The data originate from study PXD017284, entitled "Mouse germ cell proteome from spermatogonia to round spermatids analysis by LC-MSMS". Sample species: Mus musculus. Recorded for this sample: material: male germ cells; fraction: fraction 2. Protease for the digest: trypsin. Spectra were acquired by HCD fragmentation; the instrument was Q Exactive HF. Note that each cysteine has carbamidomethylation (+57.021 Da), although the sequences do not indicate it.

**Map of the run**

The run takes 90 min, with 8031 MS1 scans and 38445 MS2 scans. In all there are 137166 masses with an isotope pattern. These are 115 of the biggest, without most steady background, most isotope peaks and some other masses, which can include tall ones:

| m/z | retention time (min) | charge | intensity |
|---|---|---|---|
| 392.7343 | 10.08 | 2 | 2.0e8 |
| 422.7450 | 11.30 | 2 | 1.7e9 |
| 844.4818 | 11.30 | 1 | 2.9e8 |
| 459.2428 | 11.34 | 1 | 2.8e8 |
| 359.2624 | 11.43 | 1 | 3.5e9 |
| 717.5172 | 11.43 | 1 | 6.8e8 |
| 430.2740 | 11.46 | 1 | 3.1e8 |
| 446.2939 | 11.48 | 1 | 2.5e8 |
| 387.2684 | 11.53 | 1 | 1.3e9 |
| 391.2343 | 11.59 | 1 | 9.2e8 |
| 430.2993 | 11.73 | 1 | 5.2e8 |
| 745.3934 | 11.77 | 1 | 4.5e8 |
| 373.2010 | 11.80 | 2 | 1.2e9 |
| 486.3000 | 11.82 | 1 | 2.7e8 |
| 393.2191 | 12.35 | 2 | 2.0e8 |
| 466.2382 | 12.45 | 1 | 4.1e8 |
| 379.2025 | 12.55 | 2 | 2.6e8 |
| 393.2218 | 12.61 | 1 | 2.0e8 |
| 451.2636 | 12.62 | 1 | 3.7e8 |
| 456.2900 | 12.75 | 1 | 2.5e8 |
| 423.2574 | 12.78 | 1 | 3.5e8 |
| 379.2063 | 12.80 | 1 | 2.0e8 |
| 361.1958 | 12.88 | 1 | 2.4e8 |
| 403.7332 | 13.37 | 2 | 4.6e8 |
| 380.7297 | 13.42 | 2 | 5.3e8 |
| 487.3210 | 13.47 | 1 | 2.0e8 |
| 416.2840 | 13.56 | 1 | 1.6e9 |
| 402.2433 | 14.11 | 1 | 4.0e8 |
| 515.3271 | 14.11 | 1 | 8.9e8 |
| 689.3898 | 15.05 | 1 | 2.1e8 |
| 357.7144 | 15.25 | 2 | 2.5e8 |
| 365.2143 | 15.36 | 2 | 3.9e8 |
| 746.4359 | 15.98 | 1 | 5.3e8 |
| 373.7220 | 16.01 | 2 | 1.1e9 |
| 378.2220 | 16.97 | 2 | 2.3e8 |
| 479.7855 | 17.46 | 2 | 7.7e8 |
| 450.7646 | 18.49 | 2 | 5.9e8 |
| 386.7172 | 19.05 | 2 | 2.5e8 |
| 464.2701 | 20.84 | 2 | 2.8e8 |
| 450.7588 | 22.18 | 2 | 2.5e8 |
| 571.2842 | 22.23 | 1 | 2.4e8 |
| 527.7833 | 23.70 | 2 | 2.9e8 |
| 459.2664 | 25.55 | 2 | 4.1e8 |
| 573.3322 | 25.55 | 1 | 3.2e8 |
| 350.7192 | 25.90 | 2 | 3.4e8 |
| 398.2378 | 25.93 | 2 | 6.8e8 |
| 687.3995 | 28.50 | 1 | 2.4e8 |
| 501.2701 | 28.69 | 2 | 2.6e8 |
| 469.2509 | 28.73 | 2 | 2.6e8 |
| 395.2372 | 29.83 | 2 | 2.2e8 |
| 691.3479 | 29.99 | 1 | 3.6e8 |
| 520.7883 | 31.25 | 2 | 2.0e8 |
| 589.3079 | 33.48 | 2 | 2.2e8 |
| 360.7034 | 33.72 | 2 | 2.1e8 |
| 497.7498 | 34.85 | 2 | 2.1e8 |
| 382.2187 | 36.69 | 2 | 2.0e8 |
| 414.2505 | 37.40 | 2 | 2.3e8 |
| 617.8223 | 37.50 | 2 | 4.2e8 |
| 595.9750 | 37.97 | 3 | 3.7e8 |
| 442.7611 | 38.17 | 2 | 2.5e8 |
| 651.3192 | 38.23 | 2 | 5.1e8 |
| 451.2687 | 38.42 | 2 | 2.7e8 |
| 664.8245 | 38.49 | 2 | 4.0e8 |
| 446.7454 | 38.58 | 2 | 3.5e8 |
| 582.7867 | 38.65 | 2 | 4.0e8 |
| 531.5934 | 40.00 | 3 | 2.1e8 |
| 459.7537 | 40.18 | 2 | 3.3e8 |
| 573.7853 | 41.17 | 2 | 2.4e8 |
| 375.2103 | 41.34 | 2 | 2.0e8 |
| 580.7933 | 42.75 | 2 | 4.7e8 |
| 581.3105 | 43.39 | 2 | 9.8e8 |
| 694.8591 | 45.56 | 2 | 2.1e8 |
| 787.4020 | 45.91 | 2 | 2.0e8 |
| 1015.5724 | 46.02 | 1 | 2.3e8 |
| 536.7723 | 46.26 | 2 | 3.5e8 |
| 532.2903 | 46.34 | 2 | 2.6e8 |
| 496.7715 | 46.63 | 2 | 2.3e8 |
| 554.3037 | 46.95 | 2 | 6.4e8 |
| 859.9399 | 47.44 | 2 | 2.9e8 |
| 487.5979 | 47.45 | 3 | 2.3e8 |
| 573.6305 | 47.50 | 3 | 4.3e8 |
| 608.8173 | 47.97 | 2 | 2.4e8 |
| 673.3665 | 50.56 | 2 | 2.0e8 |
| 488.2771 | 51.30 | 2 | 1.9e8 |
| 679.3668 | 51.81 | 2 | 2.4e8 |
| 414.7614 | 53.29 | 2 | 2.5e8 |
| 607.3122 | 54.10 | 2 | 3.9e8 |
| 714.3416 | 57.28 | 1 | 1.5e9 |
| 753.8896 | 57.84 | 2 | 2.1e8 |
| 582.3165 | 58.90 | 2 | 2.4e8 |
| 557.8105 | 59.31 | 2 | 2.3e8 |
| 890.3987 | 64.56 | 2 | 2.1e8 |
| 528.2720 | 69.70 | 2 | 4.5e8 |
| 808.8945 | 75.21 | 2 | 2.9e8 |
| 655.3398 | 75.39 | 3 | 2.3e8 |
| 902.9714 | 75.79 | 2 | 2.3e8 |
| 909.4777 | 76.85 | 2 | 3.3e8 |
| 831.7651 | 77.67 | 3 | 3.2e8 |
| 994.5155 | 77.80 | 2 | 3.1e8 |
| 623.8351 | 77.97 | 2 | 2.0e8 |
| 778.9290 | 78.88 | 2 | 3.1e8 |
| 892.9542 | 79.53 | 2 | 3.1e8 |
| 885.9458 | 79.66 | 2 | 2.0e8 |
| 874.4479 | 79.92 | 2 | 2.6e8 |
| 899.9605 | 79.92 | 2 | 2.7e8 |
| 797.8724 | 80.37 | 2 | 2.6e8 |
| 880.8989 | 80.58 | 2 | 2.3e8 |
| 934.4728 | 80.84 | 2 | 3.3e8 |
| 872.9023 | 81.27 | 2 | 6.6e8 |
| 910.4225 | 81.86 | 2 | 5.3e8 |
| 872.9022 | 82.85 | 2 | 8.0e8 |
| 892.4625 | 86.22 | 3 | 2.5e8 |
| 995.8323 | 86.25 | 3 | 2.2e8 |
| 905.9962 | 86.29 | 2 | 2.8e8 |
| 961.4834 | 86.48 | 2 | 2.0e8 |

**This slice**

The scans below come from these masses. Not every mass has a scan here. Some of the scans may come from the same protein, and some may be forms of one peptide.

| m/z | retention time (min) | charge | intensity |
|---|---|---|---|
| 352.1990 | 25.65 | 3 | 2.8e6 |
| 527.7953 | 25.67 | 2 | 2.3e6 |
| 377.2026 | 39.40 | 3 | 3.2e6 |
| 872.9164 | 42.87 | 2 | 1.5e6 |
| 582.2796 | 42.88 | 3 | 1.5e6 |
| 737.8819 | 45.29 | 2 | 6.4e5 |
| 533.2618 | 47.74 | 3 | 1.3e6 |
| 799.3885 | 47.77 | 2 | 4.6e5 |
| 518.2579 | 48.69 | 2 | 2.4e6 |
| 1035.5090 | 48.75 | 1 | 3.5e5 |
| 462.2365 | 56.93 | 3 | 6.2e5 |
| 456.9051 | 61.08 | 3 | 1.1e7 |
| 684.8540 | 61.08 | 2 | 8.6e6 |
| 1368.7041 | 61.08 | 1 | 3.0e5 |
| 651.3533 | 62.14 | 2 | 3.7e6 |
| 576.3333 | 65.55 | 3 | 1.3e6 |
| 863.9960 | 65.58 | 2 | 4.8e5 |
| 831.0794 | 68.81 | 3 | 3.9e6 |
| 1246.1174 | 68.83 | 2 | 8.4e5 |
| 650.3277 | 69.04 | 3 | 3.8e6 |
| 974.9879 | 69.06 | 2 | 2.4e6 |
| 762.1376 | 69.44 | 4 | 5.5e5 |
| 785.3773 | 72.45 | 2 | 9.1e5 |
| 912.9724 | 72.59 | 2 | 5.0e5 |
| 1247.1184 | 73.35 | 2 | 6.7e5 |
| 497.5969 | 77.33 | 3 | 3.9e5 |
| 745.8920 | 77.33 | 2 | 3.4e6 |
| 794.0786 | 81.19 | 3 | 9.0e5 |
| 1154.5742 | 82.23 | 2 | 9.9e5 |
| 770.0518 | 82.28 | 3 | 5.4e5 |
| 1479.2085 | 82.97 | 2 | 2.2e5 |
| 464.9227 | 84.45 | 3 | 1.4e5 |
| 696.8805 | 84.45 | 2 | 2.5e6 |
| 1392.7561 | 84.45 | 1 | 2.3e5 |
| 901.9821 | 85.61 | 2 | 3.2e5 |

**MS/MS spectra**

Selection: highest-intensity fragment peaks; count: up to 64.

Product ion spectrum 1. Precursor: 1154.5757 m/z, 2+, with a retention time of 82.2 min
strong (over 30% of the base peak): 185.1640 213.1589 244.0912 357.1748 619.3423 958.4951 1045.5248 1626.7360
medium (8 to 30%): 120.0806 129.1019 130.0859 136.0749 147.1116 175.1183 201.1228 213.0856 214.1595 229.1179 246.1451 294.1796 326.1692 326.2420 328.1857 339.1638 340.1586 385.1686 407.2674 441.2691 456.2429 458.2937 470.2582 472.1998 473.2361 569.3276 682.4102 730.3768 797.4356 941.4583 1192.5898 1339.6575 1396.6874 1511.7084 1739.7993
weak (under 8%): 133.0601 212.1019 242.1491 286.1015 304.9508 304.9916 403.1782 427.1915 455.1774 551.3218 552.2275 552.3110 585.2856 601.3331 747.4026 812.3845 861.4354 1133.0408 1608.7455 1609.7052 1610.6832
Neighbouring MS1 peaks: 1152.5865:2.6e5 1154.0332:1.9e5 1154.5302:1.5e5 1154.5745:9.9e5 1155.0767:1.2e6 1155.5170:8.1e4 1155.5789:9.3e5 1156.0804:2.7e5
Call: LVIDQIDN[Deamidated]GFFSPNQPDLFK - 0.99
Fragment ions:
- 120.0806: immonium F
- 129.1019: y1-H2O
- 130.0859: y1-NH3
- 147.1116: y1
- 185.1640: a2
- 201.1228: int(ID-CO)
- 212.1019: int(PN)
- 213.0856: int(PD)
- 213.1589: b2
- 229.1179: int(ID)
- 242.1491: int(QI)
- 244.0912: int(DQ)
- 294.1796: y2
- 326.1692: int(PDL)
- 326.2420: b3
- 328.1857: int(VID)
- 340.1586: int(PNQ)
- 357.1748: int(IDQ)
- 407.2674: y3
- 427.1915: int(SPNQ)
- 441.2691: b4
- 456.2429: int(VIDQ)
- 470.2582: int(IDQI)
- 472.1998: int(DQID)
- 473.2361: int(PDLF)
- 551.3218: b5-H2O
- 569.3276: b5
- 601.3331: y5-H2O
- 619.3423: y5
- 682.4102: b6
- 730.3768: y6-NH3
- 747.4026: y6
- 797.4356: b7
- 861.4354: y7
- 958.4951: y8
- 1045.5248: y9
- 1192.5898: y10
- 1339.6575: y11
- 1396.6874: y12
- 1511.7084: y13
- 1609.7052: y14-NH3
- 1626.7360: y14

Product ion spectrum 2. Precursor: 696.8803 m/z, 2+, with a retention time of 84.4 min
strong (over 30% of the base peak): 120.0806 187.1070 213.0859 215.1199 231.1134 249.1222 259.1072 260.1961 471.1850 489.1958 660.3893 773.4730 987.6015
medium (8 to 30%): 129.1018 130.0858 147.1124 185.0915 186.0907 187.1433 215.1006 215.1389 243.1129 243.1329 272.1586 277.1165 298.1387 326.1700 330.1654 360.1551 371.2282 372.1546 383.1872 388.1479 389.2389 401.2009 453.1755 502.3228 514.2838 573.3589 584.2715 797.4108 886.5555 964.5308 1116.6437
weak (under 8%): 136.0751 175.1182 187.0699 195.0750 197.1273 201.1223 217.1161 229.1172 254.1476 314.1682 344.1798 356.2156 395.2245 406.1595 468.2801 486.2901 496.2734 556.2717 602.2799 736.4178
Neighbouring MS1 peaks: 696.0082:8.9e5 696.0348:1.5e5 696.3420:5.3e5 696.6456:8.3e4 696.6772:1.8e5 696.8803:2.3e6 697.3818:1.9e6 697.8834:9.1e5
Call: EFETLLSALELK - 0.99
Fragment ions:
- 120.0806: immonium F
- 129.1018: y1-H2O
- 130.0858: y1-NH3
- 147.1124: y1
- 187.1433: int(TL-CO)
- 197.1273: int(TL-H2O)
- 201.1223: int(LS)
- 215.1389: int(TL)
- 243.1329: int(LE)
- 249.1222: a2
- 254.1476: int(LSA-H2O)
- 259.1072: b2-H2O
- 260.1961: y2
- 272.1586: int(LSA)
- 277.1165: b2
- 314.1682: int(ALE)
- 326.1700: int(ETL-H2O)
- 344.1798: int(ETL)
- 356.2156: int(LEL)
- 371.2282: y3-H2O
- 388.1479: b3-H2O
- 389.2389: y3
- 401.2009: int(SALE)
- 406.1595: b3
- 489.1958: b4-H2O
- 502.3228: y4
- 573.3589: y5
- 602.2799: b5-H2O
- 660.3893: y6
- 773.4730: y7
- 886.5555: y8
- 987.6015: y9
- 1116.6437: y10

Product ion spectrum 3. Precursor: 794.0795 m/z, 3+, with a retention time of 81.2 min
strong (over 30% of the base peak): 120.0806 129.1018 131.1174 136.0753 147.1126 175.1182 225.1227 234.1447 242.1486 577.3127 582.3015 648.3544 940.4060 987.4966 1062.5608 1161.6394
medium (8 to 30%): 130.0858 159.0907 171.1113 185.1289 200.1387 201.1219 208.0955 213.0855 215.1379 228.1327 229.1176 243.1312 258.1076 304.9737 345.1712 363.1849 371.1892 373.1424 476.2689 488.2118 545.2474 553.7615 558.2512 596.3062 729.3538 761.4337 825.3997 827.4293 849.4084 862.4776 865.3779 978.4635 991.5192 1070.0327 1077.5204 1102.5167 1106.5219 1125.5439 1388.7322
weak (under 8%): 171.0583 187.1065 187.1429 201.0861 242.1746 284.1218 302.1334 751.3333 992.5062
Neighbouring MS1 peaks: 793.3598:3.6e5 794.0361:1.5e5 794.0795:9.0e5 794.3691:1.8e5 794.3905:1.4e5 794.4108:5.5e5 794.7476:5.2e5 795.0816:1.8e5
Call: LQEDAAVHQNIVAETLATLESK - 0.99
Fragment ions:
- 129.1018: y1-H2O
- 130.0858: y1-NH3
- 147.1126: y1
- 171.1113: int(AV)
- 185.1289: int(LA)
- 187.1429: int(TL-CO)
- 200.1387: int(NI-CO)
- 201.0861: int(AE)
- 215.1379: int(TL)
- 225.1227: b2-NH3
- 228.1327: int(NI)
- 234.1447: y2
- 242.1486: b2
- 243.1312: int(LE)
- 258.1076: int(QE)
- 284.1218: int(AET-H2O)
- 302.1334: int(AET)
- 345.1712: y3-H2O
- 363.1849: y3
- 371.1892: b3
- 476.2689: y4
- 545.2474: b10-NH3^2
- 553.7615: b10^2
- 577.3127: y5
- 648.3544: y6
- 761.4337: y7
- 827.4293: y15^2
- 862.4776: y8
- 991.5192: y9
- 1062.5608: y10
- 1070.0327: y20^2
- 1106.5219: b10
- 1125.5439: y21-NH3^2
- 1161.6394: y11
- 1388.7322: y13

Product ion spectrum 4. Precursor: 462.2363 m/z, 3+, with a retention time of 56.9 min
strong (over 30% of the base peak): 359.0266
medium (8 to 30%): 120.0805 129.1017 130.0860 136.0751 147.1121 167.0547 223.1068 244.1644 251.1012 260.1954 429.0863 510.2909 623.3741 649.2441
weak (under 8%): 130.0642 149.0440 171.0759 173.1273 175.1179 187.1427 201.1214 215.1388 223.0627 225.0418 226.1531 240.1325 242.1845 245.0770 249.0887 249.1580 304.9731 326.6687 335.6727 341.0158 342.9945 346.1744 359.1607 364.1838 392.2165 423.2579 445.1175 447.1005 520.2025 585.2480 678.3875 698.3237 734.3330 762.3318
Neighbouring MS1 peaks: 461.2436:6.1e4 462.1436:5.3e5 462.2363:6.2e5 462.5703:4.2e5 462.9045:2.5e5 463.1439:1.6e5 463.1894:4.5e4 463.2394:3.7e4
Call: M[Oxidation]EKDELLSYIK - 0.99
Fragment ions:
- 129.1017: y1-H2O
- 130.0860: y1-NH3
- 136.0751: immonium Y
- 147.1121: y1
- 242.1845: y2-H2O
- 249.0887: a2
- 260.1954: y2
- 346.1744: int(LSY-H2O)
- 364.1838: int(LSY)
- 423.2579: y3
- 510.2909: y4
- 520.2025: b4
- 585.2480: b5-CH4SO
- 623.3741: y5
- 649.2441: b5
- 734.3330: a6
- 762.3318: b6

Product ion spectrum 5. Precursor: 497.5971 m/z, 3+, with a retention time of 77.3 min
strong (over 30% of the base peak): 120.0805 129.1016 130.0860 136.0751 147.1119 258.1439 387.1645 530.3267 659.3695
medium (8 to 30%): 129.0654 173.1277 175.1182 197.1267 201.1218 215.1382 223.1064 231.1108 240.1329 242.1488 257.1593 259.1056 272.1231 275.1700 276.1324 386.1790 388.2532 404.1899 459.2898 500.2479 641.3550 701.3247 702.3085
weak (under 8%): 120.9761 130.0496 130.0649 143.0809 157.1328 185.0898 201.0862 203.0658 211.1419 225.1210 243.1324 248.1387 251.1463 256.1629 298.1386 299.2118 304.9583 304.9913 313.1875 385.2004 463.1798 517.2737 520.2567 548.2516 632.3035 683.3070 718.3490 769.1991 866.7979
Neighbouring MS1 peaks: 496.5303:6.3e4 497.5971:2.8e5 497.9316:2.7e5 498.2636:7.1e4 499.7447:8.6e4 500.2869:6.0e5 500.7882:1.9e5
Call: QFQLDSLEAALQK - 0.99
Fragment ions:
- 120.0805: immonium F
- 129.1016: y1-H2O
- 130.0860: y1-NH3
- 143.0809: int(AA)
- 147.1119: y1
- 173.1277: int(SL-CO)
- 201.0862: int(EA)
- 201.1218: int(SL)
- 203.0658: int(DS)
- 215.1382: int(LE-CO)
- 225.1210: int(LE-H2O)
- 242.1488: int(QL)
- 243.1324: int(LE)
- 248.1387: a2
- 256.1629: int(AAL)
- 257.1593: y2-H2O
- 258.1439: y2-NH3
- 259.1056: b2-NH3
- 272.1231: int(EAA)
- 275.1700: y2
- 276.1324: b2
- 313.1875: int(ALQ)
- 386.1790: b3-H2O
- 387.1645: b3-NH3
- 388.2532: y3
- 404.1899: b3
- 459.2898: y4
- 500.2479: b4-NH3
- 517.2737: b4
- 530.3267: y5
- 632.3035: b5
- 641.3550: y6-H2O
- 659.3695: y6
- 701.3247: b6-H2O
- 702.3085: b6-NH3

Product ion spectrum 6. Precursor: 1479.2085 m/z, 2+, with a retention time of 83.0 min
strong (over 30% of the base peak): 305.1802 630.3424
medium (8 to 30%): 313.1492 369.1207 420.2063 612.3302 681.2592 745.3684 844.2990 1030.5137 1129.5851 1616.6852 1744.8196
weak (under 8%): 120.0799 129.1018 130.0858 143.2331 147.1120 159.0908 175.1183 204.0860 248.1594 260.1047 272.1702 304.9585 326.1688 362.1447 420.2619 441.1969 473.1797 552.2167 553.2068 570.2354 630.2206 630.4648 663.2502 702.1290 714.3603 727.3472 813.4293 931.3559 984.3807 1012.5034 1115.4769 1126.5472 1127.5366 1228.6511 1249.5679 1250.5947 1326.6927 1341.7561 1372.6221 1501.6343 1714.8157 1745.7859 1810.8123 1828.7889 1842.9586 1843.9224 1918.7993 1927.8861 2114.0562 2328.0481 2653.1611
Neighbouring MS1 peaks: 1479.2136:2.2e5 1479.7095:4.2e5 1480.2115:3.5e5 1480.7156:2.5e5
Call: [Gln->pyro-Glu]-QPCPSQYSAIKEEDLVVWVDPLDGTK - 0.99
Fragment ions:
- 129.1018: y1-H2O
- 130.0858: y1-NH3
- 147.1120: y1
- 159.0908: immonium W
- 248.1594: y2
- 305.1802: y3
- 313.1492: int(PSQ)
- 326.1688: int(DPL)
- 369.1207: b3
- 420.2063: y4
- 441.1969: int(DPLD)
- 473.1797: int(CPSQ)
- 553.2068: b5
- 570.2354: int(PCPSQ)
- 612.3302: y6-H2O
- 630.3424: y6
- 663.2502: b6-H2O
- 681.2592: b6
- 745.3684: y7
- 931.3559: b8
- 984.3807: b9-H2O
- 1012.5034: y9-H2O
- 1030.5137: y9
- 1115.4769: b10
- 1129.5851: y10
- 1228.6511: y11
- 1372.6221: b12
- 1616.6852: b14
- 1810.8123: b16-H2O
- 1927.8861: b17

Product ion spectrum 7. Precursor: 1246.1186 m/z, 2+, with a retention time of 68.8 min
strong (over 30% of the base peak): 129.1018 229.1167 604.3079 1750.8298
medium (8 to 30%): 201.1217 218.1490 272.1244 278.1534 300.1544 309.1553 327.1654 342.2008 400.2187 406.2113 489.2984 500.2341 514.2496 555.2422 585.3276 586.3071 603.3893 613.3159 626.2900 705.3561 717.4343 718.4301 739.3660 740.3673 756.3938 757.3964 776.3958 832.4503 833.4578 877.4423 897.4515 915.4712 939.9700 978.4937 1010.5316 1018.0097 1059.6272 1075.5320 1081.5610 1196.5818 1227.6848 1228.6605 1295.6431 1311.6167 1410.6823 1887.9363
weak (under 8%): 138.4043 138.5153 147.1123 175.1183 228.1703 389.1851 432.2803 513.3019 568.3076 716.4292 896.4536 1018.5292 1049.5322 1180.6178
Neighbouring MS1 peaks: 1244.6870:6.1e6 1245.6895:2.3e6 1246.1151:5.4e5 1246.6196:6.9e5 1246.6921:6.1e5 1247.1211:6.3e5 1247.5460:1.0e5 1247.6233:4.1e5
Call: DLLN[Deamidated]GVKPQDVDFATTATPTQMK - 0.99
Fragment ions:
- 129.1018: y1-H2O
- 147.1123: y1
- 201.1217: a2
- 228.1703: int(VK)
- 229.1167: b2
- 272.1244: int(N[Deamidated]GV)
- 278.1534: y2
- 300.1544: int(TPT)
- 309.1553: int(PTQ-H2O)
- 327.1654: int(PTQ)
- 342.2008: b3
- 389.1851: y3-NH3
- 400.2187: int(N[Deamidated]GVK)
- 406.2113: y3
- 514.2496: b5
- 555.2422: int(PQDVD)
- 586.3071: y5-H2O
- 604.3079: y5
- 613.3159: b6
- 705.3561: y6
- 776.3958: y7
- 877.4423: y8
- 939.9700: y17^2
- 978.4937: y9
- 1018.0097: y19^2
- 1049.5322: y10
- 1075.5320: y20^2
- 1081.5610: b10
- 1180.6178: b11
- 1196.5818: y11
- 1295.6431: b12
- 1311.6167: y12
- 1410.6823: y13
- 1750.8298: y16
- 1887.9363: b18

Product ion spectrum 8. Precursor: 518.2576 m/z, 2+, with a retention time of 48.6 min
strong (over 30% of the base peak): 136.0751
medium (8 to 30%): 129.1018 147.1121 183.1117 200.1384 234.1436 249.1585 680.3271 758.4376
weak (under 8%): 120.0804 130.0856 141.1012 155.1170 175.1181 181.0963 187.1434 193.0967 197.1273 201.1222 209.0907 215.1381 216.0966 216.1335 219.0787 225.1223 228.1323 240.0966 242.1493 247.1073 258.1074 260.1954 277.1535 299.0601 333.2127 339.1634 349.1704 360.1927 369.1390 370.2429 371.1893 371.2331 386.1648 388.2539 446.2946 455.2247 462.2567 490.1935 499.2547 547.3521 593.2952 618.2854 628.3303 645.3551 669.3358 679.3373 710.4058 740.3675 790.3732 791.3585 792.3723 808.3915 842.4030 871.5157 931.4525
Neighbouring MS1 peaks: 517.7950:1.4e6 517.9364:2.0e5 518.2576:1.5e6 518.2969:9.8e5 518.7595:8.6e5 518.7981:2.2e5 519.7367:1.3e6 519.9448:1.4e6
Call: NLQSMLDSK - 0.99
Fragment ions:
- 129.1018: y1-H2O
- 130.0856: y1-NH3
- 147.1121: y1
- 200.1384: a2
- 216.1335: y2-H2O
- 228.1323: b2
- 234.1436: y2
- 339.1634: b3-NH3
- 349.1704: y3
- 462.2567: y4
- 593.2952: y5
- 669.3358: b6-H2O
- 680.3271: y6
- 790.3732: y7-H2O
- 791.3585: y7-NH3
- 808.3915: y7

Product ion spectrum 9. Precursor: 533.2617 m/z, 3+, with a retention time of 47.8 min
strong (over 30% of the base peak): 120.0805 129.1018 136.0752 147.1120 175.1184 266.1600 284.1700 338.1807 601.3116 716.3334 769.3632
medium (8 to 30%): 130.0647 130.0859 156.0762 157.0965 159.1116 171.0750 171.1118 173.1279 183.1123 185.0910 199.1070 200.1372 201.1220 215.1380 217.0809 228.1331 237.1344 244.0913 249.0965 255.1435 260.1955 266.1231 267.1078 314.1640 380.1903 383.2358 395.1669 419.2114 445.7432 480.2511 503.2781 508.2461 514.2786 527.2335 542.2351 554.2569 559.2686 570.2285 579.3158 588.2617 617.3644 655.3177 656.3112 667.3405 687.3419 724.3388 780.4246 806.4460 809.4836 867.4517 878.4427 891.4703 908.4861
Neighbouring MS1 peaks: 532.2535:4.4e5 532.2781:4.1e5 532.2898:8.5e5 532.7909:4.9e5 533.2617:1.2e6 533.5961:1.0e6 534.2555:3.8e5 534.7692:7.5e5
Call: LEHQFNIDSMVHK - 0.99
Fragment ions:
- 120.0805: immonium F
- 129.1018: y1-H2O
- 130.0859: y1-NH3
- 147.1120: y1
- 215.1380: a2
- 266.1600: y2-H2O
- 284.1700: y2
- 380.1903: b3
- 383.2358: y3
- 395.1669: int(EHQ)
- 480.2511: a4
- 508.2461: b4
- 514.2786: y4
- 527.2335: int(HQFN)
- 542.2351: int(EHQF)
- 601.3116: y5
- 655.3177: b5
- 716.3334: y6
- 769.3632: b6

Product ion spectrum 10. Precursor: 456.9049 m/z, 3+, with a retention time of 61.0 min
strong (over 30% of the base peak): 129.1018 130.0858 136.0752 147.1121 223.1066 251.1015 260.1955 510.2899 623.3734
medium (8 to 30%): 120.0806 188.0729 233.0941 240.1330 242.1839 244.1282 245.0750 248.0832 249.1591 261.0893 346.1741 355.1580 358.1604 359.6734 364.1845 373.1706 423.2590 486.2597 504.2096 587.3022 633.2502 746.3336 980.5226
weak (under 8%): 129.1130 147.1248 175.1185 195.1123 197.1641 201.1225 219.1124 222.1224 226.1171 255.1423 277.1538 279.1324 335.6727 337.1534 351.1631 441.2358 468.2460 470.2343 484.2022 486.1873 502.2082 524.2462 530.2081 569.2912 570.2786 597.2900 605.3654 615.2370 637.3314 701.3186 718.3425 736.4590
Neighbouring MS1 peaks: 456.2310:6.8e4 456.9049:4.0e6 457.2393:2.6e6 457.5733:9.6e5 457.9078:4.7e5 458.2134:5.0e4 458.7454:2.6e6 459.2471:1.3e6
Against scan 4, this peptide measures about 15.99 Da lighter. Recurring here: scan 4's y1, y2, y3, y4 and y5. Shifted by that mass: scan 4's b4 to 504.2096, b5 to 633.2502, b6 to 746.3336.
Call: MEKDELLSYIK - 0.99
Fragment ions:
- 129.1018: y1-H2O
- 130.0858: y1-NH3
- 136.0752: immonium Y
- 147.1121: y1
- 201.1225: int(LS)
- 223.1066: int(SY-CO)
- 233.0941: a2
- 242.1839: y2-H2O
- 244.1282: int(KD)
- 245.0750: int(DE)
- 249.1591: int(YI-CO)
- 251.1015: int(SY)
- 260.1955: y2
- 261.0893: b2
- 277.1538: int(YI)
- 346.1741: int(LSY-H2O)
- 355.1580: int(EKD-H2O)
- 358.1604: int(DEL)
- 364.1845: int(LSY)
- 373.1706: int(EKD)
- 423.2590: y3
- 502.2082: int(EKDE)
- 504.2096: b4
- 510.2899: y4
- 605.3654: y5-H2O
- 615.2370: b5-H2O
- 623.3734: y5
- 633.2502: b5
- 718.3425: a6
- 736.4590: y6
- 746.3336: b6
- 980.5226: y8

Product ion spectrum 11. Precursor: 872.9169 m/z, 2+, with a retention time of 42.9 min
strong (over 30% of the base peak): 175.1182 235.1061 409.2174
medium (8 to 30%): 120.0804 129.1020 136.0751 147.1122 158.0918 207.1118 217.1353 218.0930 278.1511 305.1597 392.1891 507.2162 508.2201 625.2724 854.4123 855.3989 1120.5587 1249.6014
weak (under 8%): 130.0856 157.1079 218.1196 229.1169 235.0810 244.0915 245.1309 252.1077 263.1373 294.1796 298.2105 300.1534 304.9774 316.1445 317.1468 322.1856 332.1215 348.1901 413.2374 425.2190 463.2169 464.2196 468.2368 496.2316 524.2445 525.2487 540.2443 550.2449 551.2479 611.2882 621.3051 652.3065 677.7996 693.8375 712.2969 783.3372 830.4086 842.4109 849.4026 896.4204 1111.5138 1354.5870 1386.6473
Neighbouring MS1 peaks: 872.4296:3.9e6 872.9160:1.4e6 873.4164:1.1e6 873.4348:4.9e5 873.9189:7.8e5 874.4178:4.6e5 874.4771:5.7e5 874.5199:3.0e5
Call: MLNHESALSQNELMK - 0.99
Fragment ions:
- 129.1020: y1-H2O
- 130.0856: y1-NH3
- 147.1122: y1
- 217.1353: a2
- 245.1309: b2
- 278.1511: y2
- 468.2368: a4
- 496.2316: b4
- 625.2724: b5
- 677.7996: b12^2
- 693.8375: y12^2
- 712.2969: b6
- 783.3372: b7
- 849.4026: y7
- 896.4204: b8
- 1111.5138: b10
- 1120.5587: y10
- 1249.6014: y11
- 1354.5870: b12
- 1386.6473: y12

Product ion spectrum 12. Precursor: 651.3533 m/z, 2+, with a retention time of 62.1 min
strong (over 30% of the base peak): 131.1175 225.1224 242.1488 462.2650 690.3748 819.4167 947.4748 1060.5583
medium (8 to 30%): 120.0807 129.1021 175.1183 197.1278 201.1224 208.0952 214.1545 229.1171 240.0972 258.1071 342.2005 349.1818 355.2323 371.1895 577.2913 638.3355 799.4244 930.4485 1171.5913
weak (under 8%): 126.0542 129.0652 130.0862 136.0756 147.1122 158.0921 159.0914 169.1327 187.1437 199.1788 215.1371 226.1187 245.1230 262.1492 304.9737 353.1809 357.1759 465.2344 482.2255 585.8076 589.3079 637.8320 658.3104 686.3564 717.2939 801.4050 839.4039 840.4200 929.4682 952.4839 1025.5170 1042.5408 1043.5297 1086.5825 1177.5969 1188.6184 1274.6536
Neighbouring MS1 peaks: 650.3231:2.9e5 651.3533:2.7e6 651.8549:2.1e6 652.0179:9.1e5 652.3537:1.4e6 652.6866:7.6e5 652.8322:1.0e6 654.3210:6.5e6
Call: LQLQELDLSSR - 0.99
Fragment ions:
- 158.0921: y1-NH3
- 175.1183: y1
- 201.1224: int(LS)
- 214.1545: a2
- 225.1224: b2-NH3
- 240.0972: int(QE-H2O)
- 242.1488: b2
- 245.1230: y2-NH3
- 258.1071: int(QE)
- 262.1492: y2
- 349.1818: y3
- 353.1809: int(LQE-H2O)
- 355.2323: b3
- 371.1895: int(LQE)
- 462.2650: y4
- 465.2344: y8-H2O^2
- 577.2913: y5
- 585.8076: y10-H2O^2
- 690.3748: y6
- 801.4050: y7-H2O
- 819.4167: y7
- 929.4682: y8-H2O
- 930.4485: y8-NH3
- 947.4748: y8
- 1042.5408: y9-H2O
- 1043.5297: y9-NH3
- 1060.5583: y9
- 1171.5913: y10-NH3
- 1188.6184: y10
Likely interfering peptide: DLLLQPPPQLGHAGAEAAR (3+), giving b2 229.1171, b3 342.2005, y9 839.4039, y12 1177.5969, y13 1274.6536

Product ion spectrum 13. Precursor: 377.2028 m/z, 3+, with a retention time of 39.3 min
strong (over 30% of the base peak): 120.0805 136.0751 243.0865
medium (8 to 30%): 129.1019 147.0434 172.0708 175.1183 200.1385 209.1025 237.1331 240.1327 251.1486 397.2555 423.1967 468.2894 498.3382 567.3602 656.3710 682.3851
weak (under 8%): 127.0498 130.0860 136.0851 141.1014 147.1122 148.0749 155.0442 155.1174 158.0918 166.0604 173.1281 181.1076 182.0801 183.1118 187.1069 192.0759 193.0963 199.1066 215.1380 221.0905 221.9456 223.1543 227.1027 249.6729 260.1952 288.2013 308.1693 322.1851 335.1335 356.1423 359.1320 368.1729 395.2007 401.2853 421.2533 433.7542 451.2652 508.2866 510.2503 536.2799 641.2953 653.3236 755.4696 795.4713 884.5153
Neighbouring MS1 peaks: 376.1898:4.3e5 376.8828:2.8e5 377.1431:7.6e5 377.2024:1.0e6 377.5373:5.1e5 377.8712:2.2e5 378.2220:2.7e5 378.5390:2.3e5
Call: YGNIDVAHLK - 0.99
Fragment ions:
- 129.1019: y1-H2O
- 130.0860: y1-NH3
- 136.0751: immonium Y
- 147.1122: y1
- 193.0963: a2
- 221.0905: b2
- 260.1952: y2
- 308.1693: int(VAH)
- 322.1851: int(AHL)
- 335.1335: b3
- 397.2555: y3
- 421.2533: int(VAHL)
- 423.1967: int(DVAH)
- 451.2652: y4-NH3
- 468.2894: y4
- 567.3602: y5
- 682.3851: y6
- 795.4713: y7

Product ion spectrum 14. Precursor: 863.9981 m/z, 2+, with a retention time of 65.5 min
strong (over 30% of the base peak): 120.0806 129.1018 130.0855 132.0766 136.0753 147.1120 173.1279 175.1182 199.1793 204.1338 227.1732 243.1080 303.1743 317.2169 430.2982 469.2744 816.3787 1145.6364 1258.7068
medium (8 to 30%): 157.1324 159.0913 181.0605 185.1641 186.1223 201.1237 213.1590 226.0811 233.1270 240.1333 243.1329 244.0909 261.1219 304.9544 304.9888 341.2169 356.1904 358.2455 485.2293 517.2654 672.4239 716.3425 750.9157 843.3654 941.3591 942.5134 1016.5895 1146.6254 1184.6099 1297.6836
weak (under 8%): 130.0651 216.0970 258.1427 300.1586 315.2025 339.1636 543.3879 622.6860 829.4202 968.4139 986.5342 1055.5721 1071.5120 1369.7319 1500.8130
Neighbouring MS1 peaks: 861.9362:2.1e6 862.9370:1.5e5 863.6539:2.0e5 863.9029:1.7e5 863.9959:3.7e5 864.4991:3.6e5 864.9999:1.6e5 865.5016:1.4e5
Call: LINQIESEKEILLGK - 0.99
Fragment ions:
- 129.1018: y1-H2O
- 130.0855: y1-NH3
- 147.1120: y1
- 186.1223: y2-H2O
- 199.1793: a2
- 204.1338: y2
- 227.1732: b2
- 240.1333: int(EK-H2O)
- 243.1080: int(NQ)
- 243.1329: int(IE)
- 258.1427: int(EK)
- 317.2169: y3
- 341.2169: b3
- 356.1904: int(INQ)
- 430.2982: y4
- 469.2744: b4
- 485.2293: int(NQIE)
- 543.3879: y5
- 672.4239: y6
- 750.9157: y13^2
- 1016.5895: y9
- 1055.5721: b9
- 1145.6364: y10
- 1184.6099: b10
- 1258.7068: y11
- 1297.6836: b11
- 1369.7319: y12-NH3
- 1500.8130: y13

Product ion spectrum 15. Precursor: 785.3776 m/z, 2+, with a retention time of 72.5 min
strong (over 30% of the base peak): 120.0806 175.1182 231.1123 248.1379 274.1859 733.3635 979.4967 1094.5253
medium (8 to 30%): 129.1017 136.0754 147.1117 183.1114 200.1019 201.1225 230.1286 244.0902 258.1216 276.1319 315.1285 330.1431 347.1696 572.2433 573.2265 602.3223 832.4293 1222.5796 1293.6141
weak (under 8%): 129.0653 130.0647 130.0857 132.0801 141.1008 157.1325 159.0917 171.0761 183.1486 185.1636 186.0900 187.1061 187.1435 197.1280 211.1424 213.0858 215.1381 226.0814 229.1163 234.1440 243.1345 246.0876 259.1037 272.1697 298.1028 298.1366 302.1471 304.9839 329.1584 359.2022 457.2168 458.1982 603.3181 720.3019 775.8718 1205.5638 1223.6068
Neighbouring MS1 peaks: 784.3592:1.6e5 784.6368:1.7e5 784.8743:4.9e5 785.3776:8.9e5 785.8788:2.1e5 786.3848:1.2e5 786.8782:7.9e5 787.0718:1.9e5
Call: QFAQDFVMNVDVR with an M+1 precursor - 0.99
Fragment ions:
- 120.0806: immonium F
- 175.1182: y1
- 200.1019: int(AQ)
- 244.0902: int(QD)
- 246.0876: int(MN)
- 248.1379: a2
- 258.1216: b2-H2O
- 259.1037: b2-NH3
- 274.1859: y2
- 276.1319: b2
- 315.1285: int(AQD)
- 329.1584: b3-H2O
- 330.1431: b3-NH3
- 347.1696: b3
- 457.2168: b4-H2O
- 458.1982: b4-NH3
- 572.2433: b5-H2O
- 573.2265: b5-NH3
- 602.3223: y5
- 720.3019: b6-NH3
- 733.3635: y6
- 775.8718: precursor-H2O^2
- 832.4293: y7
- 979.4967: y8
- 1094.5253: y9
- 1205.5638: y10-NH3
- 1222.5796: y10
- 1293.6141: y11

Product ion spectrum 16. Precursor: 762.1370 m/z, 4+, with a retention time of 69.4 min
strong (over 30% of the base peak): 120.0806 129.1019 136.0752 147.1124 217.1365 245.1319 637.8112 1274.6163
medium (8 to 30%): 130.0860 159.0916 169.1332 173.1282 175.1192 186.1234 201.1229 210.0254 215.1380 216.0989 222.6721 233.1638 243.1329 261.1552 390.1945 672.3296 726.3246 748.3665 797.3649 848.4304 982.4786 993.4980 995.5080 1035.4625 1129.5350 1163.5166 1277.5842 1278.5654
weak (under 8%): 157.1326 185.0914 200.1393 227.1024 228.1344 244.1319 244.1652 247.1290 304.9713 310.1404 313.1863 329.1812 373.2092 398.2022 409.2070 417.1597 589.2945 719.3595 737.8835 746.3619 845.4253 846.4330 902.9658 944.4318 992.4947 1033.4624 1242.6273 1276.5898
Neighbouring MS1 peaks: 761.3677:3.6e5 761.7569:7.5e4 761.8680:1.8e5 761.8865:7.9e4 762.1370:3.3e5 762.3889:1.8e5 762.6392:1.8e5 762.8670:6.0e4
Call: GKPPDVSTEAFLTNLSIPSKQEESVENK with an M+1 precursor - 0.90
Fragment ions:
- 120.0806: immonium F
- 129.1019: y1-H2O
- 130.0860: y1-NH3
- 147.1124: y1
- 186.1234: b2
- 244.1319: y2-NH3
- 261.1552: y2
- 310.1404: int(PPD)
- 313.1863: int(PSK)
- 329.1812: int(LTN)
- 390.1945: y3
- 409.2070: int(PPDV)
- 589.2945: y10^2
- 637.8112: y11^2
- 944.4318: y8-H2O
- 982.4786: b10
- 1129.5350: b11
- 1242.6273: b12
- 1274.6163: y11

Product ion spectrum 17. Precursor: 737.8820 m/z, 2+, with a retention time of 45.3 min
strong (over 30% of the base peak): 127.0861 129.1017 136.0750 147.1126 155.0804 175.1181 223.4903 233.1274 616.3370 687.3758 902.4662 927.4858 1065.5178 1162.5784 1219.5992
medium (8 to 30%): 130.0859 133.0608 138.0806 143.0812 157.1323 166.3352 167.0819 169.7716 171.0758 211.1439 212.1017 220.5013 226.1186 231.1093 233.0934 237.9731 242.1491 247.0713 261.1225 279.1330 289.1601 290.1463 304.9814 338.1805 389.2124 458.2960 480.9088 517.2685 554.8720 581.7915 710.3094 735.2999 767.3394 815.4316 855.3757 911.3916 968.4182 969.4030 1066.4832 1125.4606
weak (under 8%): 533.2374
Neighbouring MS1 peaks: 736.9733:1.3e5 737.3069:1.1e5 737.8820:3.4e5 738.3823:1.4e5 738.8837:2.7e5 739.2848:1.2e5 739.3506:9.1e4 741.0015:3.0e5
Call: AAIGPYSQAVQVDR - 0.99
Fragment ions:
- 127.0861: int(GP-CO)
- 136.0750: immonium Y
- 143.0812: b2
- 155.0804: int(GP)
- 175.1181: y1
- 233.1274: int(PY-CO)
- 242.1491: int(AIG)
- 261.1225: int(PY)
- 290.1463: y2
- 389.2124: y3
- 517.2685: y4
- 581.7915: y10^2
- 616.3370: y5
- 687.3758: y6
- 815.4316: y7
- 902.4662: y8
- 1065.5178: y9
- 1162.5784: y10
- 1219.5992: y11

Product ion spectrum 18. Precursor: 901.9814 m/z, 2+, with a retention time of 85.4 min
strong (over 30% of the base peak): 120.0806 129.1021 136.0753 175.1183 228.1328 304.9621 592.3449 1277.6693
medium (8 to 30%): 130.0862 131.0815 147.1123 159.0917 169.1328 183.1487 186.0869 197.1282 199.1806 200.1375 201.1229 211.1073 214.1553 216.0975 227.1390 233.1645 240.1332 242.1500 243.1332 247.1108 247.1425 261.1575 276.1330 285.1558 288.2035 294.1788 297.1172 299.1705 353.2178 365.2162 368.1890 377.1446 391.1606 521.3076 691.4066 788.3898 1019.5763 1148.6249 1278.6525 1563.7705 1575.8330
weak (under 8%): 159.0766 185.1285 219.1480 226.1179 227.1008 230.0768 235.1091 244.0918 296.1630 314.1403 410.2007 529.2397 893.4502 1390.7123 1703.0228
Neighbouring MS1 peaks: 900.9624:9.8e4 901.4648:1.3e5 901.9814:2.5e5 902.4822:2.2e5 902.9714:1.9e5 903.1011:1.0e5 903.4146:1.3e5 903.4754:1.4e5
Call: VQGGALEESQLVAGVAFK - 0.99
Fragment ions:
- 120.0806: immonium F
- 129.1021: y1-H2O
- 130.0862: y1-NH3
- 147.1123: y1
- 185.1285: int(AL)
- 186.0869: int(QG)
- 200.1375: a2
- 211.1073: b2-NH3
- 214.1553: int(QL-CO)
- 216.0975: int(SQ)
- 228.1328: b2
- 242.1500: int(QL)
- 243.1332: int(LE)
- 285.1558: b3
- 294.1788: y2
- 299.1705: int(GGAL)
- 365.2162: y3
- 521.3076: y5
- 592.3449: y6
- 691.4066: y7
- 1019.5763: y10
- 1148.6249: y11
- 1277.6693: y12
- 1575.8330: y16

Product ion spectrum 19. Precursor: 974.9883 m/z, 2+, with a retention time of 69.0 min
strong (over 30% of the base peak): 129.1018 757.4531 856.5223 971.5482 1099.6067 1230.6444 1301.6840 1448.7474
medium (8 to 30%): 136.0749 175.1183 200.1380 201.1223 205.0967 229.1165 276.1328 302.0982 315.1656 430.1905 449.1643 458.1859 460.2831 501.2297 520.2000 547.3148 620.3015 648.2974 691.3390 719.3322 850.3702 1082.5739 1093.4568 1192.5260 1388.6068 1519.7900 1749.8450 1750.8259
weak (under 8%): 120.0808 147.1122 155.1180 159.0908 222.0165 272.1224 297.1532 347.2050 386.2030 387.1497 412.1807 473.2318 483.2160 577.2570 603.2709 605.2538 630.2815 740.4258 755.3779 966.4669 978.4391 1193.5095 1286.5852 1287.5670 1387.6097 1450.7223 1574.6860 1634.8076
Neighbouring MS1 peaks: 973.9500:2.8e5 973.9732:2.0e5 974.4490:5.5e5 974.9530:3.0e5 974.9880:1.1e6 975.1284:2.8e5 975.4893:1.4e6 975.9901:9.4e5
Call: AKDDAFAMQDVPLSSVVR - 0.99
Fragment ions:
- 120.0808: immonium F
- 175.1183: y1
- 200.1380: b2
- 201.1223: int(LS)
- 297.1532: b3-H2O
- 302.0982: int(DDA)
- 315.1656: b3
- 412.1807: b4-H2O
- 430.1905: b4
- 449.1643: int(DDAF)
- 460.2831: y4
- 473.2318: a5
- 483.2160: b5-H2O
- 501.2297: b5
- 547.3148: y5
- 620.3015: a6
- 630.2815: b6-H2O
- 648.2974: b6
- 691.3390: a7
- 719.3322: b7
- 740.4258: y7-NH3
- 757.4531: y7
- 850.3702: b8
- 856.5223: y8
- 966.4669: precursor-NH3^2
- 971.5482: y9
- 978.4391: b9
- 1082.5739: y10-NH3
- 1093.4568: b10
- 1099.6067: y10
- 1192.5260: b11
- 1230.6444: y11
- 1301.6840: y12
- 1448.7474: y13
- 1519.7900: y14
- 1634.8076: y15
- 1749.8450: y16

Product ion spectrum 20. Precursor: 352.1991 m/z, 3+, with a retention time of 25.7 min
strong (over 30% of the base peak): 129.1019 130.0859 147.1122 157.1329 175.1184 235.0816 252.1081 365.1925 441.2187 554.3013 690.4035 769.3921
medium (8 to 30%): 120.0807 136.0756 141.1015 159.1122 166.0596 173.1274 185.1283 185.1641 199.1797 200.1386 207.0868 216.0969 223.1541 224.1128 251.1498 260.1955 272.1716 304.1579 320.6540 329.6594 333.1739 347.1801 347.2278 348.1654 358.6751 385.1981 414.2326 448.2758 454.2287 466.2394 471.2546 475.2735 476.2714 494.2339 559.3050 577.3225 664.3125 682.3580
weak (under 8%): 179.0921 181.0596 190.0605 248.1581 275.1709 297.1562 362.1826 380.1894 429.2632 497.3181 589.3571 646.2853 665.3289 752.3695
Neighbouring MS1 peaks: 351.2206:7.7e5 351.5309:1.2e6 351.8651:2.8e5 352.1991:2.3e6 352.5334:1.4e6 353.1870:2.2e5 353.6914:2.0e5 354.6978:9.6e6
Call: INHLETSLK - 0.99
Fragment ions:
- 129.1019: y1-H2O
- 130.0859: y1-NH3
- 147.1122: y1
- 200.1386: a2
- 260.1955: y2
- 347.1801: b3-H2O
- 347.2278: y3
- 348.1654: b3-NH3
- 362.1826: int(HLE-H2O)
- 365.1925: b3
- 380.1894: int(HLE)
- 414.2326: y7^2
- 448.2758: y4
- 471.2546: y8^2
- 494.2339: int(NHLE)
- 559.3050: y5-H2O
- 577.3225: y5
- 690.4035: y6

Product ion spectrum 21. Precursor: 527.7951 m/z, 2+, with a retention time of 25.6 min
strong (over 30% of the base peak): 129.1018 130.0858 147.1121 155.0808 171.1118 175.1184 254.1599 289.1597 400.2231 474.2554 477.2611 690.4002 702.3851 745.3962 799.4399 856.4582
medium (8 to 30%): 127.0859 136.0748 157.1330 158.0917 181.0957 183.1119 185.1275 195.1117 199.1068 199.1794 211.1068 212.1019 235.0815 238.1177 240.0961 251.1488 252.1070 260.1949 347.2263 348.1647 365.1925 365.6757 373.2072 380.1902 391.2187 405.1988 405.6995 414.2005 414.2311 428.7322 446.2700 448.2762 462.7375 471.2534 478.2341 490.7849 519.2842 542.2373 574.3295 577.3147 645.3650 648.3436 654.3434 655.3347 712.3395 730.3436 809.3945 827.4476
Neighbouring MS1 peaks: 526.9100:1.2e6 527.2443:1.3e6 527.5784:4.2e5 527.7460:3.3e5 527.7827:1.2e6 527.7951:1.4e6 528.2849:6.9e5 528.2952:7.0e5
The same neutral mass as scan 20, at another charge and at about the same time. Shared peaks include that scan's y1, y2, y3, y4, y5, y6, y7^2 and y8^2.
Call: INHLETSLK - 0.99
Fragment ions:
- 129.1018: y1-H2O
- 130.0858: y1-NH3
- 147.1121: y1
- 211.1068: b2-NH3
- 260.1949: y2
- 289.1597: y5^2
- 347.2263: y3
- 348.1647: b3-NH3
- 365.1925: b3
- 380.1902: int(HLE)
- 414.2311: y7^2
- 448.2762: y4
- 462.7375: y8-NH3^2
- 471.2534: y8^2
- 519.2842: precursor-NH3^2
- 577.3147: y5
- 690.4002: y6
- 827.4476: y7

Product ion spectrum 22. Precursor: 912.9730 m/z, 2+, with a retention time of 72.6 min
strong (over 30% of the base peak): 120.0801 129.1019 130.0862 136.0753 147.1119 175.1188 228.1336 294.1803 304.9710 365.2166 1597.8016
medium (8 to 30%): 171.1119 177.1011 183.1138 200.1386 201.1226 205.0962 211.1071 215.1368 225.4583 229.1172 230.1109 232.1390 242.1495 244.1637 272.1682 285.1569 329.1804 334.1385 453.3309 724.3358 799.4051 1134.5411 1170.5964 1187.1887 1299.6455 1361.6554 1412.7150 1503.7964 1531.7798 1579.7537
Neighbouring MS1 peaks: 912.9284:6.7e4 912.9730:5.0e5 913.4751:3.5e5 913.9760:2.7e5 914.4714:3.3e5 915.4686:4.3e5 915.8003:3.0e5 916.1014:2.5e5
Compared with scan 18, the neutral mass is about 21.98 Da heavier. The peaks in common include scan 18's b2, b3, y1, y2 and y3. Moved by the same mass: scan 18's y11 to 1170.5964, y12 to 1299.6455, y16 to 1597.8016.
Call: VQGGALEESQLVAGVAFK with a sodium ion in place of a proton (+21.982 Da); the site is not settled - 0.90
Fragment ions:
- 120.0801: immonium F
- 129.1019: y1-H2O
- 130.0862: y1-NH3
- 147.1119: y1
- 171.1119: int(VA)
- 200.1386: a2
- 211.1071: b2-NH3
- 228.1336: b2
- 242.1495: int(QL)
- 285.1569: b3
- 294.1803: y2
- 329.1804: int(SQL)
- 365.2166: y3
- 799.4051: y16^2
- 1134.5411: b11
- 1170.5964: y11
- 1299.6455: y12
- 1361.6554: b14
- 1412.7150: y13
- 1531.7798: b16
- 1597.8016: y16

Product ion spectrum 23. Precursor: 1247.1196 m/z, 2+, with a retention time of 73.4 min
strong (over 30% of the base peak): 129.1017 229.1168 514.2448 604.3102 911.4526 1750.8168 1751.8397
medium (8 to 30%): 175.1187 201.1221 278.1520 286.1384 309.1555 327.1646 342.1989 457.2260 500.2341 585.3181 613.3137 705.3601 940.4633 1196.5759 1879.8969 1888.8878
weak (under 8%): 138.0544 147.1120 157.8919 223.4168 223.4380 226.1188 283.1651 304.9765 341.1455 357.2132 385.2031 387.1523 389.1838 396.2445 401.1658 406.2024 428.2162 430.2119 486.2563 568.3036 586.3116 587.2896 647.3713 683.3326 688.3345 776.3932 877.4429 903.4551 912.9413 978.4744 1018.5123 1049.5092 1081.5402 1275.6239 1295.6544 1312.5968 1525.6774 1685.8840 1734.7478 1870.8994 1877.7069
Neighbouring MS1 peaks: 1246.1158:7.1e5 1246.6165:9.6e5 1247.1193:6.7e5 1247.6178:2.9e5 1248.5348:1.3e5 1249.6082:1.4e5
Call: DLLN[Deamidated]GVKPQDVDFATTATPTQMK with an M+2 precursor - 0.90
Fragment ions:
- 129.1017: y1-H2O
- 147.1120: y1
- 201.1221: a2
- 226.1188: int(PQ)
- 229.1168: b2
- 278.1520: y2
- 286.1384: int(LN[Deamidated]G)
- 309.1555: int(PTQ-H2O)
- 327.1646: int(PTQ)
- 341.1455: int(PQD)
- 342.1989: b3
- 385.2031: int(LN[Deamidated]GV)
- 389.1838: y3-NH3
- 406.2024: y3
- 457.2260: b4
- 486.2563: a5
- 514.2448: b5
- 585.3181: a6
- 586.3116: y5-H2O
- 587.2896: y5-NH3
- 604.3102: y5
- 613.3137: b6
- 688.3345: y6-NH3
- 705.3601: y6
- 776.3932: y7
- 877.4429: y8
- 978.4744: y9
- 1049.5092: y10
- 1081.5402: b10
- 1196.5759: y11
- 1295.6544: b12
- 1750.8168: y16
- 1870.8994: b18-NH3

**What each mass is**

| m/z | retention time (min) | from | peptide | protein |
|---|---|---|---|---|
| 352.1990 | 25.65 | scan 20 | INHLETSLK | Cenpf |
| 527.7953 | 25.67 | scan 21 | INHLETSLK | Cenpf |
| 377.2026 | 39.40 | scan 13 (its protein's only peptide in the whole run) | YGNIDVAHLK | Gldc (rests on one peptide) |
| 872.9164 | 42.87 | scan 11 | MLNHESALSQNELMK | Cenpf |
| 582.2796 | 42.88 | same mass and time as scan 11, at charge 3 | MLNHESALSQNELMK | Cenpf |
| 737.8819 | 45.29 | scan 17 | AAIGPYSQAVQVDR | Rida |
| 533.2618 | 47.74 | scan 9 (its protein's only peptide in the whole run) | LEHQFNIDSMVHK | Prmt3 (rests on one peptide) |
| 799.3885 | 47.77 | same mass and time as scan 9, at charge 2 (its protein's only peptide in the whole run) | LEHQFNIDSMVHK | Prmt3 (rests on one peptide) |
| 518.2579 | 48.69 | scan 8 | NLQSMLDSK | Cenpf |
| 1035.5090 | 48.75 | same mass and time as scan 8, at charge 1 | NLQSMLDSK | Cenpf |
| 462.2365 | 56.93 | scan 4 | M[Oxidation]EKDELLSYIK | Trnt1 |
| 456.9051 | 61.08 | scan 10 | MEKDELLSYIK | Trnt1 |
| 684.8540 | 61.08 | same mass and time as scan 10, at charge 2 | MEKDELLSYIK | Trnt1 |
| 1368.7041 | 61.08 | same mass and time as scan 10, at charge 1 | MEKDELLSYIK | Trnt1 |
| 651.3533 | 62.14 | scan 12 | LQLQELDLSSR | Cenpf |
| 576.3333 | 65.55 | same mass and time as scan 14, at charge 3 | LINQIESEKEILLGK | Cenpf |
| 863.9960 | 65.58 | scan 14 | LINQIESEKEILLGK | Cenpf |
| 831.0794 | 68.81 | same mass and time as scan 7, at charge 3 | DLLN[Deamidated]GVKPQDVDFATTATPTQMK | Trnt1 |
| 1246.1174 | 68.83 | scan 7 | DLLN[Deamidated]GVKPQDVDFATTATPTQMK | Trnt1 |
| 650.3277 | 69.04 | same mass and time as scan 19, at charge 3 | AKDDAFAMQDVPLSSVVR | Mrpl11 |
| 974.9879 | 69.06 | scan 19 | AKDDAFAMQDVPLSSVVR | Mrpl11 |
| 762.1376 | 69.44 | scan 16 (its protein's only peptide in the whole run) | GKPPDVSTEAFLTNLSIPSKQEESVENK with an M+1 precursor | Phf3 (rests on one peptide) |
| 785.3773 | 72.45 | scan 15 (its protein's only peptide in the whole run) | QFAQDFVMNVDVR with an M+1 precursor | Prmt3 (rests on one peptide) |
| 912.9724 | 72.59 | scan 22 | VQGGALEESQLVAGVAFK, carrying a sodium ion in place of a proton (+21.982 Da) at an undetermined site | Cct7 |
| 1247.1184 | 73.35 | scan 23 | DLLN[Deamidated]GVKPQDVDFATTATPTQMK with an M+2 precursor | Trnt1 |
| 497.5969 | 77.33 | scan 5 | QFQLDSLEAALQK | Cenpf |
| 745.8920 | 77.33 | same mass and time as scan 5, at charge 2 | QFQLDSLEAALQK | Cenpf |
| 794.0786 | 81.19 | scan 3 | LQEDAAVHQNIVAETLATLESK | Cenpf |
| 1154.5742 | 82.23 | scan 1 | LVIDQIDN[Deamidated]GFFSPNQPDLFK | Pygl |
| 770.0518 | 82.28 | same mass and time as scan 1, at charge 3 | LVIDQIDN[Deamidated]GFFSPNQPDLFK | Pygl |
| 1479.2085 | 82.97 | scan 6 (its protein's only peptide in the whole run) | [Gln->pyro-Glu]-QPCPSQYSAIKEEDLVVWVDPLDGTK | Bpnt1 (rests on one peptide) |
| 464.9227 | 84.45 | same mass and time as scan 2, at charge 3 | EFETLLSALELK | Cenpf |
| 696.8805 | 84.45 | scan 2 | EFETLLSALELK | Cenpf |
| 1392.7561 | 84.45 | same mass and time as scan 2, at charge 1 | EFETLLSALELK | Cenpf |
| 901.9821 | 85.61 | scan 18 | VQGGALEESQLVAGVAFK | Cct7 |

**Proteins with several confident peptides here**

- Scans 2, 3, 5, 8, 11, 12, 14, 20 and 21: 8 peptides of Centromere protein F (Cenpf, E9Q3P4). These scans cover residues 38-50, 587-598, 622-645, 673-681, 894-915, 1352-1366 and 1644-1654 of its 2997 residues.
- Scans 4, 7, 10 and 23: 2 peptides of CCA tRNA nucleotidyltransferase 1, mitochondrial (Trnt1, Q8K1J6). These scans cover residues 68-90 and 422-432 of its 434 residues.
- Scans 9 and 15: 2 peptides of Protein arginine N-methyltransferase 3 (Prmt3, Q922H1). These scans cover residues 67-79 and 186-198 of its 528 residues.